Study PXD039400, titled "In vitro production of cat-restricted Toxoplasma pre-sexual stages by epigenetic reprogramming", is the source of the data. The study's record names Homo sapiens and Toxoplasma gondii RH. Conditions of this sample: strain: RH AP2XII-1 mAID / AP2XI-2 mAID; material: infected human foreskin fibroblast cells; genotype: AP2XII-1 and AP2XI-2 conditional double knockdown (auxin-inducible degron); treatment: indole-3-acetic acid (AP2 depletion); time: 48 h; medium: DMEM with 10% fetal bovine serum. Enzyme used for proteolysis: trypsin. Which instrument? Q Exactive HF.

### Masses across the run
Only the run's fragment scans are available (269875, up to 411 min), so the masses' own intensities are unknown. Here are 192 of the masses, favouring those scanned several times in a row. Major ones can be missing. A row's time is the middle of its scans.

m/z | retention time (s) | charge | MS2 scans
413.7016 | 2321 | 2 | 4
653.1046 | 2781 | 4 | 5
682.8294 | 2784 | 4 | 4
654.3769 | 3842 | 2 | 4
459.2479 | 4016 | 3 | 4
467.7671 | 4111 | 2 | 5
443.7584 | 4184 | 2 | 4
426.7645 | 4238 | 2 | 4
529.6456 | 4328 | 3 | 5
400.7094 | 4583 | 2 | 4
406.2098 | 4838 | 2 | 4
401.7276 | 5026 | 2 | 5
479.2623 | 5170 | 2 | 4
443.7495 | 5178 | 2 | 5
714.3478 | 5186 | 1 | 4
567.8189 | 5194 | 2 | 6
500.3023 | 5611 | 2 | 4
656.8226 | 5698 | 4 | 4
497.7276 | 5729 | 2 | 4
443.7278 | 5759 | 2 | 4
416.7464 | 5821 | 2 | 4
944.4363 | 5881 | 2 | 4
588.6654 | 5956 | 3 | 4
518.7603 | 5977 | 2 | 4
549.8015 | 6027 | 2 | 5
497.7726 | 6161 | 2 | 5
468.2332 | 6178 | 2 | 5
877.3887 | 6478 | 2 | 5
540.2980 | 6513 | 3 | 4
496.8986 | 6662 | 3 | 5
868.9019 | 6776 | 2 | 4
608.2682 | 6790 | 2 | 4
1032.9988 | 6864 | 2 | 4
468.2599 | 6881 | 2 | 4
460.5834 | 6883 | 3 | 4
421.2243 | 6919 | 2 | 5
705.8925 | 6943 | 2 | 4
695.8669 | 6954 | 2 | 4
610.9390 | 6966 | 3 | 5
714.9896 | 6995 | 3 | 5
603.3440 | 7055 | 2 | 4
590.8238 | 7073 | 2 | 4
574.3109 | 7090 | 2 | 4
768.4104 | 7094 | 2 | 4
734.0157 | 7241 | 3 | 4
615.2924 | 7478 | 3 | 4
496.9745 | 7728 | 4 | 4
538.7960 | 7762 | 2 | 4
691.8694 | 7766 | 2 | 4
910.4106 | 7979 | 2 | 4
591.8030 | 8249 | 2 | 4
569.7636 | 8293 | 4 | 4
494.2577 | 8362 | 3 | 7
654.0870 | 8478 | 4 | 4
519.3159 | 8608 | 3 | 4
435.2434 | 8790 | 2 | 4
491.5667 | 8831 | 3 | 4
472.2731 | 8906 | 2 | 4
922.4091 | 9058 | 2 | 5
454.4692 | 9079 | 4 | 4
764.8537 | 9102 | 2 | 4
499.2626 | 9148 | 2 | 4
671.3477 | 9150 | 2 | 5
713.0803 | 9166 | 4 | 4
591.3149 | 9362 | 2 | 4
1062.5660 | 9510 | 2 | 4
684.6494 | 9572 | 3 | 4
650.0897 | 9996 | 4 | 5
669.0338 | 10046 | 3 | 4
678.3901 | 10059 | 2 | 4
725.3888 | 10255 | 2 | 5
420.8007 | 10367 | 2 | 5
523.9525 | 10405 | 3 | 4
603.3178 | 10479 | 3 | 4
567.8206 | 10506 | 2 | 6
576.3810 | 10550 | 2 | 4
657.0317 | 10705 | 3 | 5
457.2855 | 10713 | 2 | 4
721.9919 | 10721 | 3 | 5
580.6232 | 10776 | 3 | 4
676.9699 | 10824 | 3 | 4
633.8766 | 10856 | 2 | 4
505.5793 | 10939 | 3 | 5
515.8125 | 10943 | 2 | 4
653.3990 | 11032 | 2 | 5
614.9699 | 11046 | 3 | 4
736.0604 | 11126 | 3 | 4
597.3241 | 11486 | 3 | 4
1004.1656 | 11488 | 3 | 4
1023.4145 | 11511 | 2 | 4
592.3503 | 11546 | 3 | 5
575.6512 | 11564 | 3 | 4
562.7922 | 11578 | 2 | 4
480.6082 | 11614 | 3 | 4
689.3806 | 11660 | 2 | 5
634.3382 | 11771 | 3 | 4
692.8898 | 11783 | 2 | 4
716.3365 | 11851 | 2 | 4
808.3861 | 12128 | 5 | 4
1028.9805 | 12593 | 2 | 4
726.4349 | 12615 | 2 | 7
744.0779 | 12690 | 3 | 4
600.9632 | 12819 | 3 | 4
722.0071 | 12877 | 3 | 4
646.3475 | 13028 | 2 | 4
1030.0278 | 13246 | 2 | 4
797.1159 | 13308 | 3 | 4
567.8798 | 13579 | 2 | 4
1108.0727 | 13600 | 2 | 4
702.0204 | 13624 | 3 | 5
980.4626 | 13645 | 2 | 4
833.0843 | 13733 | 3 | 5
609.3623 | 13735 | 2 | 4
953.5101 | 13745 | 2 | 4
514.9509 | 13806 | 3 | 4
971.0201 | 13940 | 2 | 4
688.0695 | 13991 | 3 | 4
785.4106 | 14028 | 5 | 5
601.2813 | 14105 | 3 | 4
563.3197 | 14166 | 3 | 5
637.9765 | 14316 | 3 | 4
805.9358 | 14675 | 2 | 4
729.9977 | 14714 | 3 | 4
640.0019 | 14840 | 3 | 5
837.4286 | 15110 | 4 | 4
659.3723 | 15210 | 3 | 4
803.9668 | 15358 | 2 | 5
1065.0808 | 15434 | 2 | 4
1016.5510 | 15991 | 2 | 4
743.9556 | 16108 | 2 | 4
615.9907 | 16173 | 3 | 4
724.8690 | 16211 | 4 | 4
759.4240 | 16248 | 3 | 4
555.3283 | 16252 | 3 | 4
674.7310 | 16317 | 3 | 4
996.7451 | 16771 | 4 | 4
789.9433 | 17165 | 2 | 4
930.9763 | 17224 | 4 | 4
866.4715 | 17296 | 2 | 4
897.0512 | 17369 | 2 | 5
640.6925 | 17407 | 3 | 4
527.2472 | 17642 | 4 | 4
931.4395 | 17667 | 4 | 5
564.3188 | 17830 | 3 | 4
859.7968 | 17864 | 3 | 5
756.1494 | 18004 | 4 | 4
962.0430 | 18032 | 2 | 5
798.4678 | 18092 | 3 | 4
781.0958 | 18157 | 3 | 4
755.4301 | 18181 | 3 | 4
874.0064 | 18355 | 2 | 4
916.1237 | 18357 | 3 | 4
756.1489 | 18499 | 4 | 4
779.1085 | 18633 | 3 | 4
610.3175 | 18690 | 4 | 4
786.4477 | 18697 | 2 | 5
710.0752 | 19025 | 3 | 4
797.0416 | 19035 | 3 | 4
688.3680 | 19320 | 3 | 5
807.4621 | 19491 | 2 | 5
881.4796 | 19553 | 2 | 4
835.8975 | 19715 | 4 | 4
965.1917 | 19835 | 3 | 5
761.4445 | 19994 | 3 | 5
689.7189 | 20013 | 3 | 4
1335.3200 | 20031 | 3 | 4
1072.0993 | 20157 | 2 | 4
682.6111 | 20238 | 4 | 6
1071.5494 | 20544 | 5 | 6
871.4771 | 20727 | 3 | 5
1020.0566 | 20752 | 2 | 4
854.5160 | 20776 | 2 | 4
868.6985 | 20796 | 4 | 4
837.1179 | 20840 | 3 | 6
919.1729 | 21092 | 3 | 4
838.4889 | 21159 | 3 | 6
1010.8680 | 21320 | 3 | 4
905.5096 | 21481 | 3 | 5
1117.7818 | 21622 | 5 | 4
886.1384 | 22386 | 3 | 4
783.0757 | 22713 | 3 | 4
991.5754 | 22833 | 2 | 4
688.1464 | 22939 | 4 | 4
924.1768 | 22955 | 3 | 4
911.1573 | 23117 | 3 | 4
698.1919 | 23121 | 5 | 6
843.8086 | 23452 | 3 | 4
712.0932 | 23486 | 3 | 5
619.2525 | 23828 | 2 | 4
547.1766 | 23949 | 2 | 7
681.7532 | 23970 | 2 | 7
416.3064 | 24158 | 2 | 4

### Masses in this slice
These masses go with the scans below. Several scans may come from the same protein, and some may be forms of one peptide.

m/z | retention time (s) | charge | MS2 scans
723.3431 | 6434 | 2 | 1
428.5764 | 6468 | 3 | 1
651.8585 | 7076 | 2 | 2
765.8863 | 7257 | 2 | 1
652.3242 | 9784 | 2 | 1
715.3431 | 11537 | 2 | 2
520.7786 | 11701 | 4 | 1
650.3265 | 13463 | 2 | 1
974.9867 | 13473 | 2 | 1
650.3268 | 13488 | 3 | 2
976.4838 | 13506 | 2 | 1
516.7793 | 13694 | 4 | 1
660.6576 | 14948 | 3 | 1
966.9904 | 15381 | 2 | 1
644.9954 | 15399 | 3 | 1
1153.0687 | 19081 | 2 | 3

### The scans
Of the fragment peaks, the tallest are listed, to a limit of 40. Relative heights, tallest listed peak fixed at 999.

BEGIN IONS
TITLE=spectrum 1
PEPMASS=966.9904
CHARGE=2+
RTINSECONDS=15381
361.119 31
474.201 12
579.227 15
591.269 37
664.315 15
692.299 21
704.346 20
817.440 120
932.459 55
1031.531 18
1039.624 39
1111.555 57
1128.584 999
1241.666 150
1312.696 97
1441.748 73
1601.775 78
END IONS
Ion assignments: {"y5": 591.27, "y6 +I": 704.35, "y7 +L": 817.44, "y8 +D": 932.46, "y9 +V": 1031.53, "y10 +P": 1128.58, "y11 +L": 1241.67, "y12 +A": 1312.70, "y13 +E": 1441.75, "y14 +C[Carbamidomethyl]": 1601.78, "b6": 692.30, "y10-NH3": 1111.56, "a6": 664.32, "int(C[Carbamidomethyl]EA)": 361.12, "int(IC[Carbamidomethyl]EA)": 474.20}
Match: AFIC[Carbamidomethyl]EALPVDLIGMNNR (prob. 0.99)
From: Ribonucleoside-diphosphate reductase small subunit (BN1205_036750, B6KVW8, Toxoplasma gondii)

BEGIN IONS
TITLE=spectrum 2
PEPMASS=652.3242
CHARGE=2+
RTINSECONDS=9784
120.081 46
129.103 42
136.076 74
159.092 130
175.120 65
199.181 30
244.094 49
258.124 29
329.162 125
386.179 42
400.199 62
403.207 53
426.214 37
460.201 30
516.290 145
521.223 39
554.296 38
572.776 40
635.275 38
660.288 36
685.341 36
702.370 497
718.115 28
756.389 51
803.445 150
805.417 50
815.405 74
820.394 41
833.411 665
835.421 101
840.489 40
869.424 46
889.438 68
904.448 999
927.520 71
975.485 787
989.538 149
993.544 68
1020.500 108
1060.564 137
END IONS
Ion assignments: {"y1 +R": 175.12, "y3 +NN": 403.21, "y4 +I": 516.29, "y5 +W": 702.37, "y6 +M": 833.41, "y7 +A": 904.45, "y8 +A": 975.49, "b3 +AAW": 329.16, "b4 +A": 400.20, "y3-NH3": 386.18, "y5-NH3": 685.34, "y9-NH3++": 572.78, "int(AW)": 258.12, "int(WAAM)": 460.20, "immonium W": 159.09}
Match: AAWAAMWINNR (prob. 0.99)
From: Ribonucleoside-diphosphate reductase small subunit (BN1205_036750, B6KVW8, Toxoplasma gondii)

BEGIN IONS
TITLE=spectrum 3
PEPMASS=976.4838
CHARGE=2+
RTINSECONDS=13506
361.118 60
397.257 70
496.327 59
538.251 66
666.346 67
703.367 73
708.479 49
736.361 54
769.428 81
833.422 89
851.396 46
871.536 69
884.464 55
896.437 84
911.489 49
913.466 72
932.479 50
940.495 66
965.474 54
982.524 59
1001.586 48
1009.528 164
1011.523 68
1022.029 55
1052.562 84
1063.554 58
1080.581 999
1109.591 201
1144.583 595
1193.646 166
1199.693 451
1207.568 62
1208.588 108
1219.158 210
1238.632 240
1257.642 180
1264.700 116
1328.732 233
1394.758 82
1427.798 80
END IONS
Ion assignments: {"y7": 833.42, "y10 +PVD": 1144.58, "y11 +L": 1257.64, "y7-CH4SO": 769.43, "y8-CH4SO": 884.46, "y10-CH4SO": 1080.58, "y12-CH4SO": 1264.70}
Match: AFIC[Carbamidomethyl]EALPVDLIGM[Oxidation]NNR as its M+3 isotope (prob. 0.50)
From: Ribonucleoside-diphosphate reductase small subunit (BN1205_036750, B6KVW8, Toxoplasma gondii), if the peptide is right

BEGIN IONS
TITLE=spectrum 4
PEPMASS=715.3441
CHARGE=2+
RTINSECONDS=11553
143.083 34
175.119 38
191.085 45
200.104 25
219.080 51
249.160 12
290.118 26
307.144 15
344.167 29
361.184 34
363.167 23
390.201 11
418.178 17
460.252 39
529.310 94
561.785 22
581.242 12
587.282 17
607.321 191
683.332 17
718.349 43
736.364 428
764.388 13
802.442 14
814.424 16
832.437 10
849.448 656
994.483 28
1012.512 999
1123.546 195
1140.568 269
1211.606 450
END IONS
Ion assignments: {"y1 +R": 175.12, "y3 +AD": 361.18, "y4 +V": 460.25, "y5 +F": 607.32, "y6 +E": 736.36, "y7 +I": 849.45, "y8 +Y": 1012.51, "y9 +Q": 1140.57, "y10 +A": 1211.61, "b2 +SM": 219.08, "b3 +A": 290.12, "b4 +Q": 418.18, "b5 +Y": 581.24, "y6-H2O": 718.35, "y9-NH3": 1123.55, "y9-H2O++": 561.79, "a2": 191.09, "int(AQ)": 200.10, "int(AQY)": 363.17, "int(IEF)": 390.20}
Match: SMAQYIEFVADR (prob. 0.99)
From: Ribonucleoside-diphosphate reductase small subunit (BN1205_036750, B6KVW8, Toxoplasma gondii)

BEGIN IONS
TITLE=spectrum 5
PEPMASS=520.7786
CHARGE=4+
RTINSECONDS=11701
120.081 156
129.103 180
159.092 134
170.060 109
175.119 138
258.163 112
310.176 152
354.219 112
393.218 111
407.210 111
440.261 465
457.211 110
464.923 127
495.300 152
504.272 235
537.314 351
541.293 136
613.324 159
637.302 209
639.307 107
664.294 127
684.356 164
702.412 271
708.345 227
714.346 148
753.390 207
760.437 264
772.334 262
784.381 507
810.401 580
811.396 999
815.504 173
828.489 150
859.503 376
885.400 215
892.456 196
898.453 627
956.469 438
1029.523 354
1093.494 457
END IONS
Ion assignments: {"y2 +YK": 310.18, "y3 +M[Oxidation]": 457.21, "y5 +WE": 772.33, "y7 +AI": 956.47, "y8 +H": 1093.49, "y1-H2O": 129.10, "y7-CH4SO": 892.46, "a2": 258.16, "immonium W": 159.09}
Match: WVILPIQHHAIWEM[Oxidation]YK (prob. 0.90)
From: Ribonucleoside-diphosphate reductase small subunit (BN1205_036750, B6KVW8, Toxoplasma gondii)

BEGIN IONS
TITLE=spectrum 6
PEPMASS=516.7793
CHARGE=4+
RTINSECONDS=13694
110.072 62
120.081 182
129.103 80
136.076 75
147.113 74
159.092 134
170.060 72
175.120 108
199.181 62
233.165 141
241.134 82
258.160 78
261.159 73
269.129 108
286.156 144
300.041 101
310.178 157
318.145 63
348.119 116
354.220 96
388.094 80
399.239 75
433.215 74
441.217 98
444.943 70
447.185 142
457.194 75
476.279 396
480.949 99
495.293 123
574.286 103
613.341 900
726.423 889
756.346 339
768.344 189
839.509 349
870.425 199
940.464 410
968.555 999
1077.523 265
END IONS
Compared with scan 5, this peptide measures about 16.00 Da lighter. Recurring here: that scan's y2. Moved by the same mass: that scan's y3 to 441.22, y5 to 756.35, y7 to 940.46.
Ion assignments: {"y1 +K": 147.11, "y2 +Y": 310.18, "y3 +M": 441.22, "y5 +WE": 756.35, "y7 +AI": 940.46, "y8 +H": 1077.52, "b2 +WV": 286.16, "b3 +I": 399.24, "y1-H2O": 129.10, "a2": 258.16, "immonium H": 110.07, "immonium Y": 136.08, "immonium W": 159.09}
Match: WVILPIQHHAIWEMYK (prob. 0.99)
From: Ribonucleoside-diphosphate reductase small subunit (BN1205_036750, B6KVW8, Toxoplasma gondii)

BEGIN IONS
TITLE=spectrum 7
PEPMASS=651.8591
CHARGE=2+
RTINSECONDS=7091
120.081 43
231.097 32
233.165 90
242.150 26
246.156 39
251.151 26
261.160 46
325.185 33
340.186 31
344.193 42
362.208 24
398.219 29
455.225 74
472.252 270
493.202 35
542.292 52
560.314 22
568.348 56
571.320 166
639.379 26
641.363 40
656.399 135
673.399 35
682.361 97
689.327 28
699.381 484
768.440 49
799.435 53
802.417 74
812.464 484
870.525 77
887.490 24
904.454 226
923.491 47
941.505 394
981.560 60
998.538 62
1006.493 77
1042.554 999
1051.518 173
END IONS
Ion assignments: {"y2 +AR": 246.16, "y4 +PE": 472.25, "y5 +V": 571.32, "y6 +Q": 699.38, "y7 +I": 812.46, "y8 +E": 941.51, "y9 +T": 1042.55, "b2 +FL": 261.16, "b3 +T": 362.21, "y4-NH3": 455.23, "y7-NH3++": 398.22, "y8-H2O": 923.49, "a2": 233.17, "int(TE)": 231.10, "int(IQ)": 242.15, "int(QVP)": 325.19, "immonium F": 120.08}
Match: FLTEIQVPEAR (prob. 0.99)
From: Ribonucleoside-diphosphate reductase small subunit (BN1205_036750, B6KVW8, Toxoplasma gondii)

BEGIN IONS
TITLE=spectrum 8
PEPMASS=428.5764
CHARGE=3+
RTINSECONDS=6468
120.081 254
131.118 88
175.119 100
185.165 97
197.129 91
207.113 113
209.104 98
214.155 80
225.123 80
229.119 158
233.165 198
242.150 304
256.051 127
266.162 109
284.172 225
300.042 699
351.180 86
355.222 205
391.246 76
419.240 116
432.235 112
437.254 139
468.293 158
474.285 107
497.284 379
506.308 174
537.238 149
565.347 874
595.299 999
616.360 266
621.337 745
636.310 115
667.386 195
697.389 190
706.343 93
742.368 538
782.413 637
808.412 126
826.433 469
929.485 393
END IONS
Ion assignments: {"y4": 497.28, "y6 +AV": 667.39, "y7 +D": 782.41, "y8 +F": 929.49, "b2 +LQ": 242.15, "b2-NH3": 225.12, "a2": 214.16, "int(VHN)": 351.18, "immonium F": 120.08}
Match: LQLFDAVHNVK (prob. 0.99)
From: Ribonucleoside-diphosphate reductase small subunit (BN1205_036750, B6KVW8, Toxoplasma gondii)

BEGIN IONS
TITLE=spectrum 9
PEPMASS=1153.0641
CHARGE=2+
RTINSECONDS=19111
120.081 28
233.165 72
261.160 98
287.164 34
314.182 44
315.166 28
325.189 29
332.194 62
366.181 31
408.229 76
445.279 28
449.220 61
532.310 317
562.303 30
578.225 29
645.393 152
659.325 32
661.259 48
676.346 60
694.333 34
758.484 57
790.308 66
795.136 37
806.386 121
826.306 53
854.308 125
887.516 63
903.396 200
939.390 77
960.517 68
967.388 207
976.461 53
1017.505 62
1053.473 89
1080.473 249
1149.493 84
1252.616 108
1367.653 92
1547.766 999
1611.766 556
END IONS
Ion assignments: {"y3 +QGK": 332.19, "y4 +L": 445.28, "y5 +S": 532.31, "y6 +I": 645.39, "y7 +L": 758.48, "y8 +E": 887.52, "y10 +W[Dioxidation]M[Oxidation]": 1252.62, "y11 +D": 1367.65, "y13 +PF": 1611.77, "y13++": 806.39, "b2 +IF": 261.16, "b3 +F": 408.23, "y3-H2O": 314.18, "y3-NH3": 315.17, "b5-H2O": 562.30, "b6-H2O": 676.35, "a2": 233.17, "int(FFA)": 366.18, "int(PFDW[Dioxidation])": 578.23, "int(PFDW[Dioxidation]M[Oxidation]E)": 854.31, "immonium F": 120.08}
Match: IFFATNPFDW[Dioxidation]M[Oxidation]ELISLQGK (prob. 0.90)
From: Ribonucleoside-diphosphate reductase small subunit (BN1205_036750, B6KVW8, Toxoplasma gondii)

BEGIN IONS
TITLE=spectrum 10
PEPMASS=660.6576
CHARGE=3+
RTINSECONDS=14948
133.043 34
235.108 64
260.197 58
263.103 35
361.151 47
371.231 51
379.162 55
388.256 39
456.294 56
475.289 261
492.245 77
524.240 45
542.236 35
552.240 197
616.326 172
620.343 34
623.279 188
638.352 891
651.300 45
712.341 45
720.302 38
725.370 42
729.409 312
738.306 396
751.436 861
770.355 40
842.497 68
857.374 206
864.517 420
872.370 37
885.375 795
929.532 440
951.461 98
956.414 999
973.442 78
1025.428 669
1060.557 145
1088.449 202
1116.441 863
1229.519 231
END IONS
Ion assignments: {"y2 +LK": 260.20, "y3 +Q": 388.26, "y4 +S": 475.29, "y5 +Y": 638.35, "y6 +L": 751.44, "y7 +L": 864.52, "b5": 552.24, "b6 +A": 623.28, "b7 +D": 738.31, "b8 +F": 885.38, "b9 +A": 956.41, "b10 +C[Carbamidomethyl]": 1116.44, "b11 +L": 1229.52, "y3-NH3": 371.23, "y5-H2O": 620.34, "b7-H2O": 720.30, "a8": 857.37, "a10": 1088.45, "int(DF-CO)": 235.11, "int(DF)": 263.10, "int(YSQ-H2O)": 361.15, "int(YSQ)": 379.16, "int(LYSQ)": 492.25, "immonium C(cam)": 133.04}
Match: DEGLHADFAC[Carbamidomethyl]LLYSQLK (prob. 0.99)
From: Ribonucleoside-diphosphate reductase small subunit (BN1205_036750, B6KVW8, Toxoplasma gondii)

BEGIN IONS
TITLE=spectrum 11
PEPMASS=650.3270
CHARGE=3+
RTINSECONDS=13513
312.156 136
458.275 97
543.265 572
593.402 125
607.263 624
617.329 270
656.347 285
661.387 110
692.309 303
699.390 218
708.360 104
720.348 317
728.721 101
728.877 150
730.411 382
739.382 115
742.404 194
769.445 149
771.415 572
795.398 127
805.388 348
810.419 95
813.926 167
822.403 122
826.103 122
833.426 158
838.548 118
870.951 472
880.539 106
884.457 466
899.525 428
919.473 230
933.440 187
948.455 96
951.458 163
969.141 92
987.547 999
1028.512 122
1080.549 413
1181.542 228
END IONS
Against scan 1, this peptide measures about 15.99 Da heavier. Recurring here: that scan's b6. Moved by the same mass: that scan's y5 to 607.26, y6 to 720.35, y7 to 833.43, y8 to 948.46.
Ion assignments: {"y5": 607.26, "y6 +I": 720.35, "y7 +L": 833.43, "y8 +D": 948.46, "b6": 692.31, "b7 +L": 805.39, "y5-CH4SO": 543.27, "y8-CH4SO": 884.46, "y12-NH3++": 656.35, "int(PVD)": 312.16}
Match: AFIC[Carbamidomethyl]EALPVDLIGM[Oxidation]NNR (prob. 0.90)
From: Ribonucleoside-diphosphate reductase small subunit (BN1205_036750, B6KVW8, Toxoplasma gondii)

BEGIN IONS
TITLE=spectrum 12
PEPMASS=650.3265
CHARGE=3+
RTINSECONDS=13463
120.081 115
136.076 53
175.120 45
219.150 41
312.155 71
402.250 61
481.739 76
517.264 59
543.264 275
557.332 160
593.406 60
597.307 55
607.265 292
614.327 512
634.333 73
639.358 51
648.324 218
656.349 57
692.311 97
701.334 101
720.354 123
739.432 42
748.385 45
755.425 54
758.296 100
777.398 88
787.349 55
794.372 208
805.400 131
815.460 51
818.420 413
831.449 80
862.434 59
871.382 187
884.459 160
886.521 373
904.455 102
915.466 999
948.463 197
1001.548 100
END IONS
Same precursor as scan 11. Recurring here: that scan's b6, b7, y5, y6 and y8.
Ion assignments: {"y1 +R": 175.12, "y5": 607.27, "y6 +I": 720.35, "y8 +DL": 948.46, "b6": 692.31, "b7 +L": 805.40, "y5-CH4SO": 543.26, "y8-CH4SO": 884.46, "y12-NH3++": 656.35, "a7": 777.40, "immonium F": 120.08}
Match: AFIC[Carbamidomethyl]EALPVDLIGM[Oxidation]NNR (prob. 0.90)
From: Ribonucleoside-diphosphate reductase small subunit (BN1205_036750, B6KVW8, Toxoplasma gondii)

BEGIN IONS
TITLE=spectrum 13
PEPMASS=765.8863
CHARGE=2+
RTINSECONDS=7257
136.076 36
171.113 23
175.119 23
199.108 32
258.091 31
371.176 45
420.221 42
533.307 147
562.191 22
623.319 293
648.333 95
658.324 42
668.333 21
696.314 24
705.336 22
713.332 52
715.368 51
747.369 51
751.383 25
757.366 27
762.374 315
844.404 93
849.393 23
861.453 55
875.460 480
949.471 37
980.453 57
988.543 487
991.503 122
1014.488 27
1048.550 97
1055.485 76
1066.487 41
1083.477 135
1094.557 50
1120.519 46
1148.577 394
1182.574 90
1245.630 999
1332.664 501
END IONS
Ion assignments: {"y1 +R": 175.12, "y4 +ASS": 420.22, "y5 +I": 533.31, "y6 +D": 648.33, "y7 +N": 762.37, "y8 +L": 875.46, "y9 +L": 988.54, "y10 +C[Carbamidomethyl]": 1148.58, "y11 +P": 1245.63, "y11++": 623.32, "y12 +S": 1332.66, "b2 +TP": 199.11, "y12-NH3++": 658.32, "b7-H2O": 751.38, "b9-H2O": 980.45, "a2": 171.11, "precursor-NH3++": 757.37, "int(PC[Carbamidomethyl])": 258.09, "int(PC[Carbamidomethyl]L)": 371.18, "int(PC[Carbamidomethyl]LLND)": 713.33}
Match: TPSPC[Carbamidomethyl]LLNDIASSR (prob. 0.99)
From: Ribonucleoside-diphosphate reductase small subunit (BN1205_036750, B6KVW8, Toxoplasma gondii)

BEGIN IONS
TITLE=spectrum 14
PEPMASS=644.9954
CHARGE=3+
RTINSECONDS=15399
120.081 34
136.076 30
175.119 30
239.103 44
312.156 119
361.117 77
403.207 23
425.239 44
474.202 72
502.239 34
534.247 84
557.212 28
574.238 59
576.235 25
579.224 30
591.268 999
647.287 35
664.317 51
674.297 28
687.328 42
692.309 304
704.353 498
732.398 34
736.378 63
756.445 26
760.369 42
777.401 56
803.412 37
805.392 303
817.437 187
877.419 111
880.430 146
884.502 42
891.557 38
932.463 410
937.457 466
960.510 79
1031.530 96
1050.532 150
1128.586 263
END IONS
The same neutral mass as scan 1, at another charge and at about the same time. Shared peaks include that scan's b6, y5, y6, y7, y8, y9 and y10.
Ion assignments: {"y1 +R": 175.12, "y3 +NN": 403.21, "y4 +M": 534.25, "y5 +G": 591.27, "y6 +I": 704.35, "y7 +L": 817.44, "y8 +D": 932.46, "y9 +V": 1031.53, "y10 +P": 1128.59, "b6": 692.31, "b7 +L": 805.39, "y5-NH3": 574.24, "y6-NH3": 687.33, "b6-H2O": 674.30, "a6": 664.32, "a7": 777.40, "int(PVD)": 312.16, "int(C[Carbamidomethyl]EA)": 361.12, "int(LPVD)": 425.24, "int(IC[Carbamidomethyl]EA)": 474.20, "immonium F": 120.08}
Match: AFIC[Carbamidomethyl]EALPVDLIGMNNR (prob. 0.99)
From: Ribonucleoside-diphosphate reductase small subunit (BN1205_036750, B6KVW8, Toxoplasma gondii)

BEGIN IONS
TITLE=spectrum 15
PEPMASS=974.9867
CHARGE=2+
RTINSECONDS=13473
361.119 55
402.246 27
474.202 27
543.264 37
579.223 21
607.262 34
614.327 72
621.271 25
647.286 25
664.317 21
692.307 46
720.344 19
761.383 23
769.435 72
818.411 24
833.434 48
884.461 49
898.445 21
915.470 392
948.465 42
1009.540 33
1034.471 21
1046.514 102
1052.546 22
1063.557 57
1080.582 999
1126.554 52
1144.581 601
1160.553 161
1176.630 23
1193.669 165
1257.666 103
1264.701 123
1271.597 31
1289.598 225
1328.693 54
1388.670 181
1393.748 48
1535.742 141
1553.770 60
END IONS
Same neutral mass as scan 11, in a different charge state. Recurring here: scan 11's b6, y5, y6, y7 and y8.
Ion assignments: {"y5": 607.26, "y6 +I": 720.34, "y7 +L": 833.43, "y8 +D": 948.47, "y10 +PV": 1144.58, "y11 +L": 1257.67, "y12 +A": 1328.69, "b5": 621.27, "b6 +A": 692.31, "y5-CH4SO": 543.26, "y7-CH4SO": 769.44, "y8-CH4SO": 884.46, "y10-CH4SO": 1080.58, "y10-H2O": 1126.55, "y11-CH4SO": 1193.67, "y12-CH4SO": 1264.70, "y13-CH4SO": 1393.75, "y14-CH4SO": 1553.77, "a6": 664.32, "int(C[Carbamidomethyl]EA)": 361.12, "int(IC[Carbamidomethyl]EA)": 474.20}
Match: AFIC[Carbamidomethyl]EALPVDLIGM[Oxidation]NNR (prob. 0.90)
From: Ribonucleoside-diphosphate reductase small subunit (BN1205_036750, B6KVW8, Toxoplasma gondii)

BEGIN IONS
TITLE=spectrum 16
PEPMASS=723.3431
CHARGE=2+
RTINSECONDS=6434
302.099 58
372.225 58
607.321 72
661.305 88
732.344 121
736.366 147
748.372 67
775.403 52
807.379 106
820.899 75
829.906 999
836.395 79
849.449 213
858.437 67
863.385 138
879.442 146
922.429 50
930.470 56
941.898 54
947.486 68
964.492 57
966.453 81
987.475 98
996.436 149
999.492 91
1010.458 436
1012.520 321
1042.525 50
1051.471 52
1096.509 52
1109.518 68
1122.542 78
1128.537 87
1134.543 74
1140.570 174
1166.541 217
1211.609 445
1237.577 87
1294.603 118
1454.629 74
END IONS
Compared with scan 4, this peptide measures about 16.00 Da heavier. Shared peaks include scan 4's y5, y6, y7, y8, y9 and y10.
Ion assignments: {"y5": 607.32, "y6 +E": 736.37, "y7 +I": 849.45, "y8 +Y": 1012.52, "y9 +Q": 1140.57, "y10 +A": 1211.61, "b8-CH4SO": 922.43}
Match: SM[Oxidation]AQYIEFVADR (prob. 0.99)
From: Ribonucleoside-diphosphate reductase small subunit (BN1205_036750, B6KVW8, Toxoplasma gondii)

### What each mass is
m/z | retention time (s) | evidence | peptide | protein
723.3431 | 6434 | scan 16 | SM[Oxidation]AQYIEFVADR | Ribonucleoside-diphosphate reductase small subunit (B6KVW8)
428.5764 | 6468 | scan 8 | LQLFDAVHNVK | Ribonucleoside-diphosphate reductase small subunit (B6KVW8)
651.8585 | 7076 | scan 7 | FLTEIQVPEAR | Ribonucleoside-diphosphate reductase small subunit (B6KVW8)
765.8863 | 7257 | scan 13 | TPSPC[Carbamidomethyl]LLNDIASSR | Ribonucleoside-diphosphate reductase small subunit (B6KVW8)
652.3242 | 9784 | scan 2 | AAWAAMWINNR | Ribonucleoside-diphosphate reductase small subunit (B6KVW8)
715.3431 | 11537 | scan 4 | SMAQYIEFVADR | Ribonucleoside-diphosphate reductase small subunit (B6KVW8)
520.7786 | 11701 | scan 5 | WVILPIQHHAIWEM[Oxidation]YK | Ribonucleoside-diphosphate reductase small subunit (B6KVW8)
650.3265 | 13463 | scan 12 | AFIC[Carbamidomethyl]EALPVDLIGM[Oxidation]NNR | Ribonucleoside-diphosphate reductase small subunit (B6KVW8)
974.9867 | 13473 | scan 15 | AFIC[Carbamidomethyl]EALPVDLIGM[Oxidation]NNR | Ribonucleoside-diphosphate reductase small subunit (B6KVW8)
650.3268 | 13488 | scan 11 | AFIC[Carbamidomethyl]EALPVDLIGM[Oxidation]NNR | Ribonucleoside-diphosphate reductase small subunit (B6KVW8)
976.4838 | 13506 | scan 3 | AFIC[Carbamidomethyl]EALPVDLIGM[Oxidation]NNR as its M+3 isotope (uncertain) | Ribonucleoside-diphosphate reductase small subunit (B6KVW8), if the peptide is right
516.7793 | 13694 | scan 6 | WVILPIQHHAIWEMYK | Ribonucleoside-diphosphate reductase small subunit (B6KVW8)
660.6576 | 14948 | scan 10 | DEGLHADFAC[Carbamidomethyl]LLYSQLK | Ribonucleoside-diphosphate reductase small subunit (B6KVW8)
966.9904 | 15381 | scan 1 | AFIC[Carbamidomethyl]EALPVDLIGMNNR | Ribonucleoside-diphosphate reductase small subunit (B6KVW8)
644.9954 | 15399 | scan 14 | AFIC[Carbamidomethyl]EALPVDLIGMNNR | Ribonucleoside-diphosphate reductase small subunit (B6KVW8)
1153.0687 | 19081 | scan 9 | IFFATNPFDW[Dioxidation]M[Oxidation]ELISLQGK | Ribonucleoside-diphosphate reductase small subunit (B6KVW8)

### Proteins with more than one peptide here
- Scans 1, 2, 4, 5, 6, 7, 8, 9, 10, 11, 12, 13, 14, 15 and 16: 9 peptides of Ribonucleoside-diphosphate reductase small subunit (BN1205_036750, B6KVW8, Toxoplasma gondii). These scans cover residues 5-18, 83-98, 152-162, 194-204, 210-220, 267-283, 304-332 and 342-360 of its 391 residues. Scan 3 may belong here too.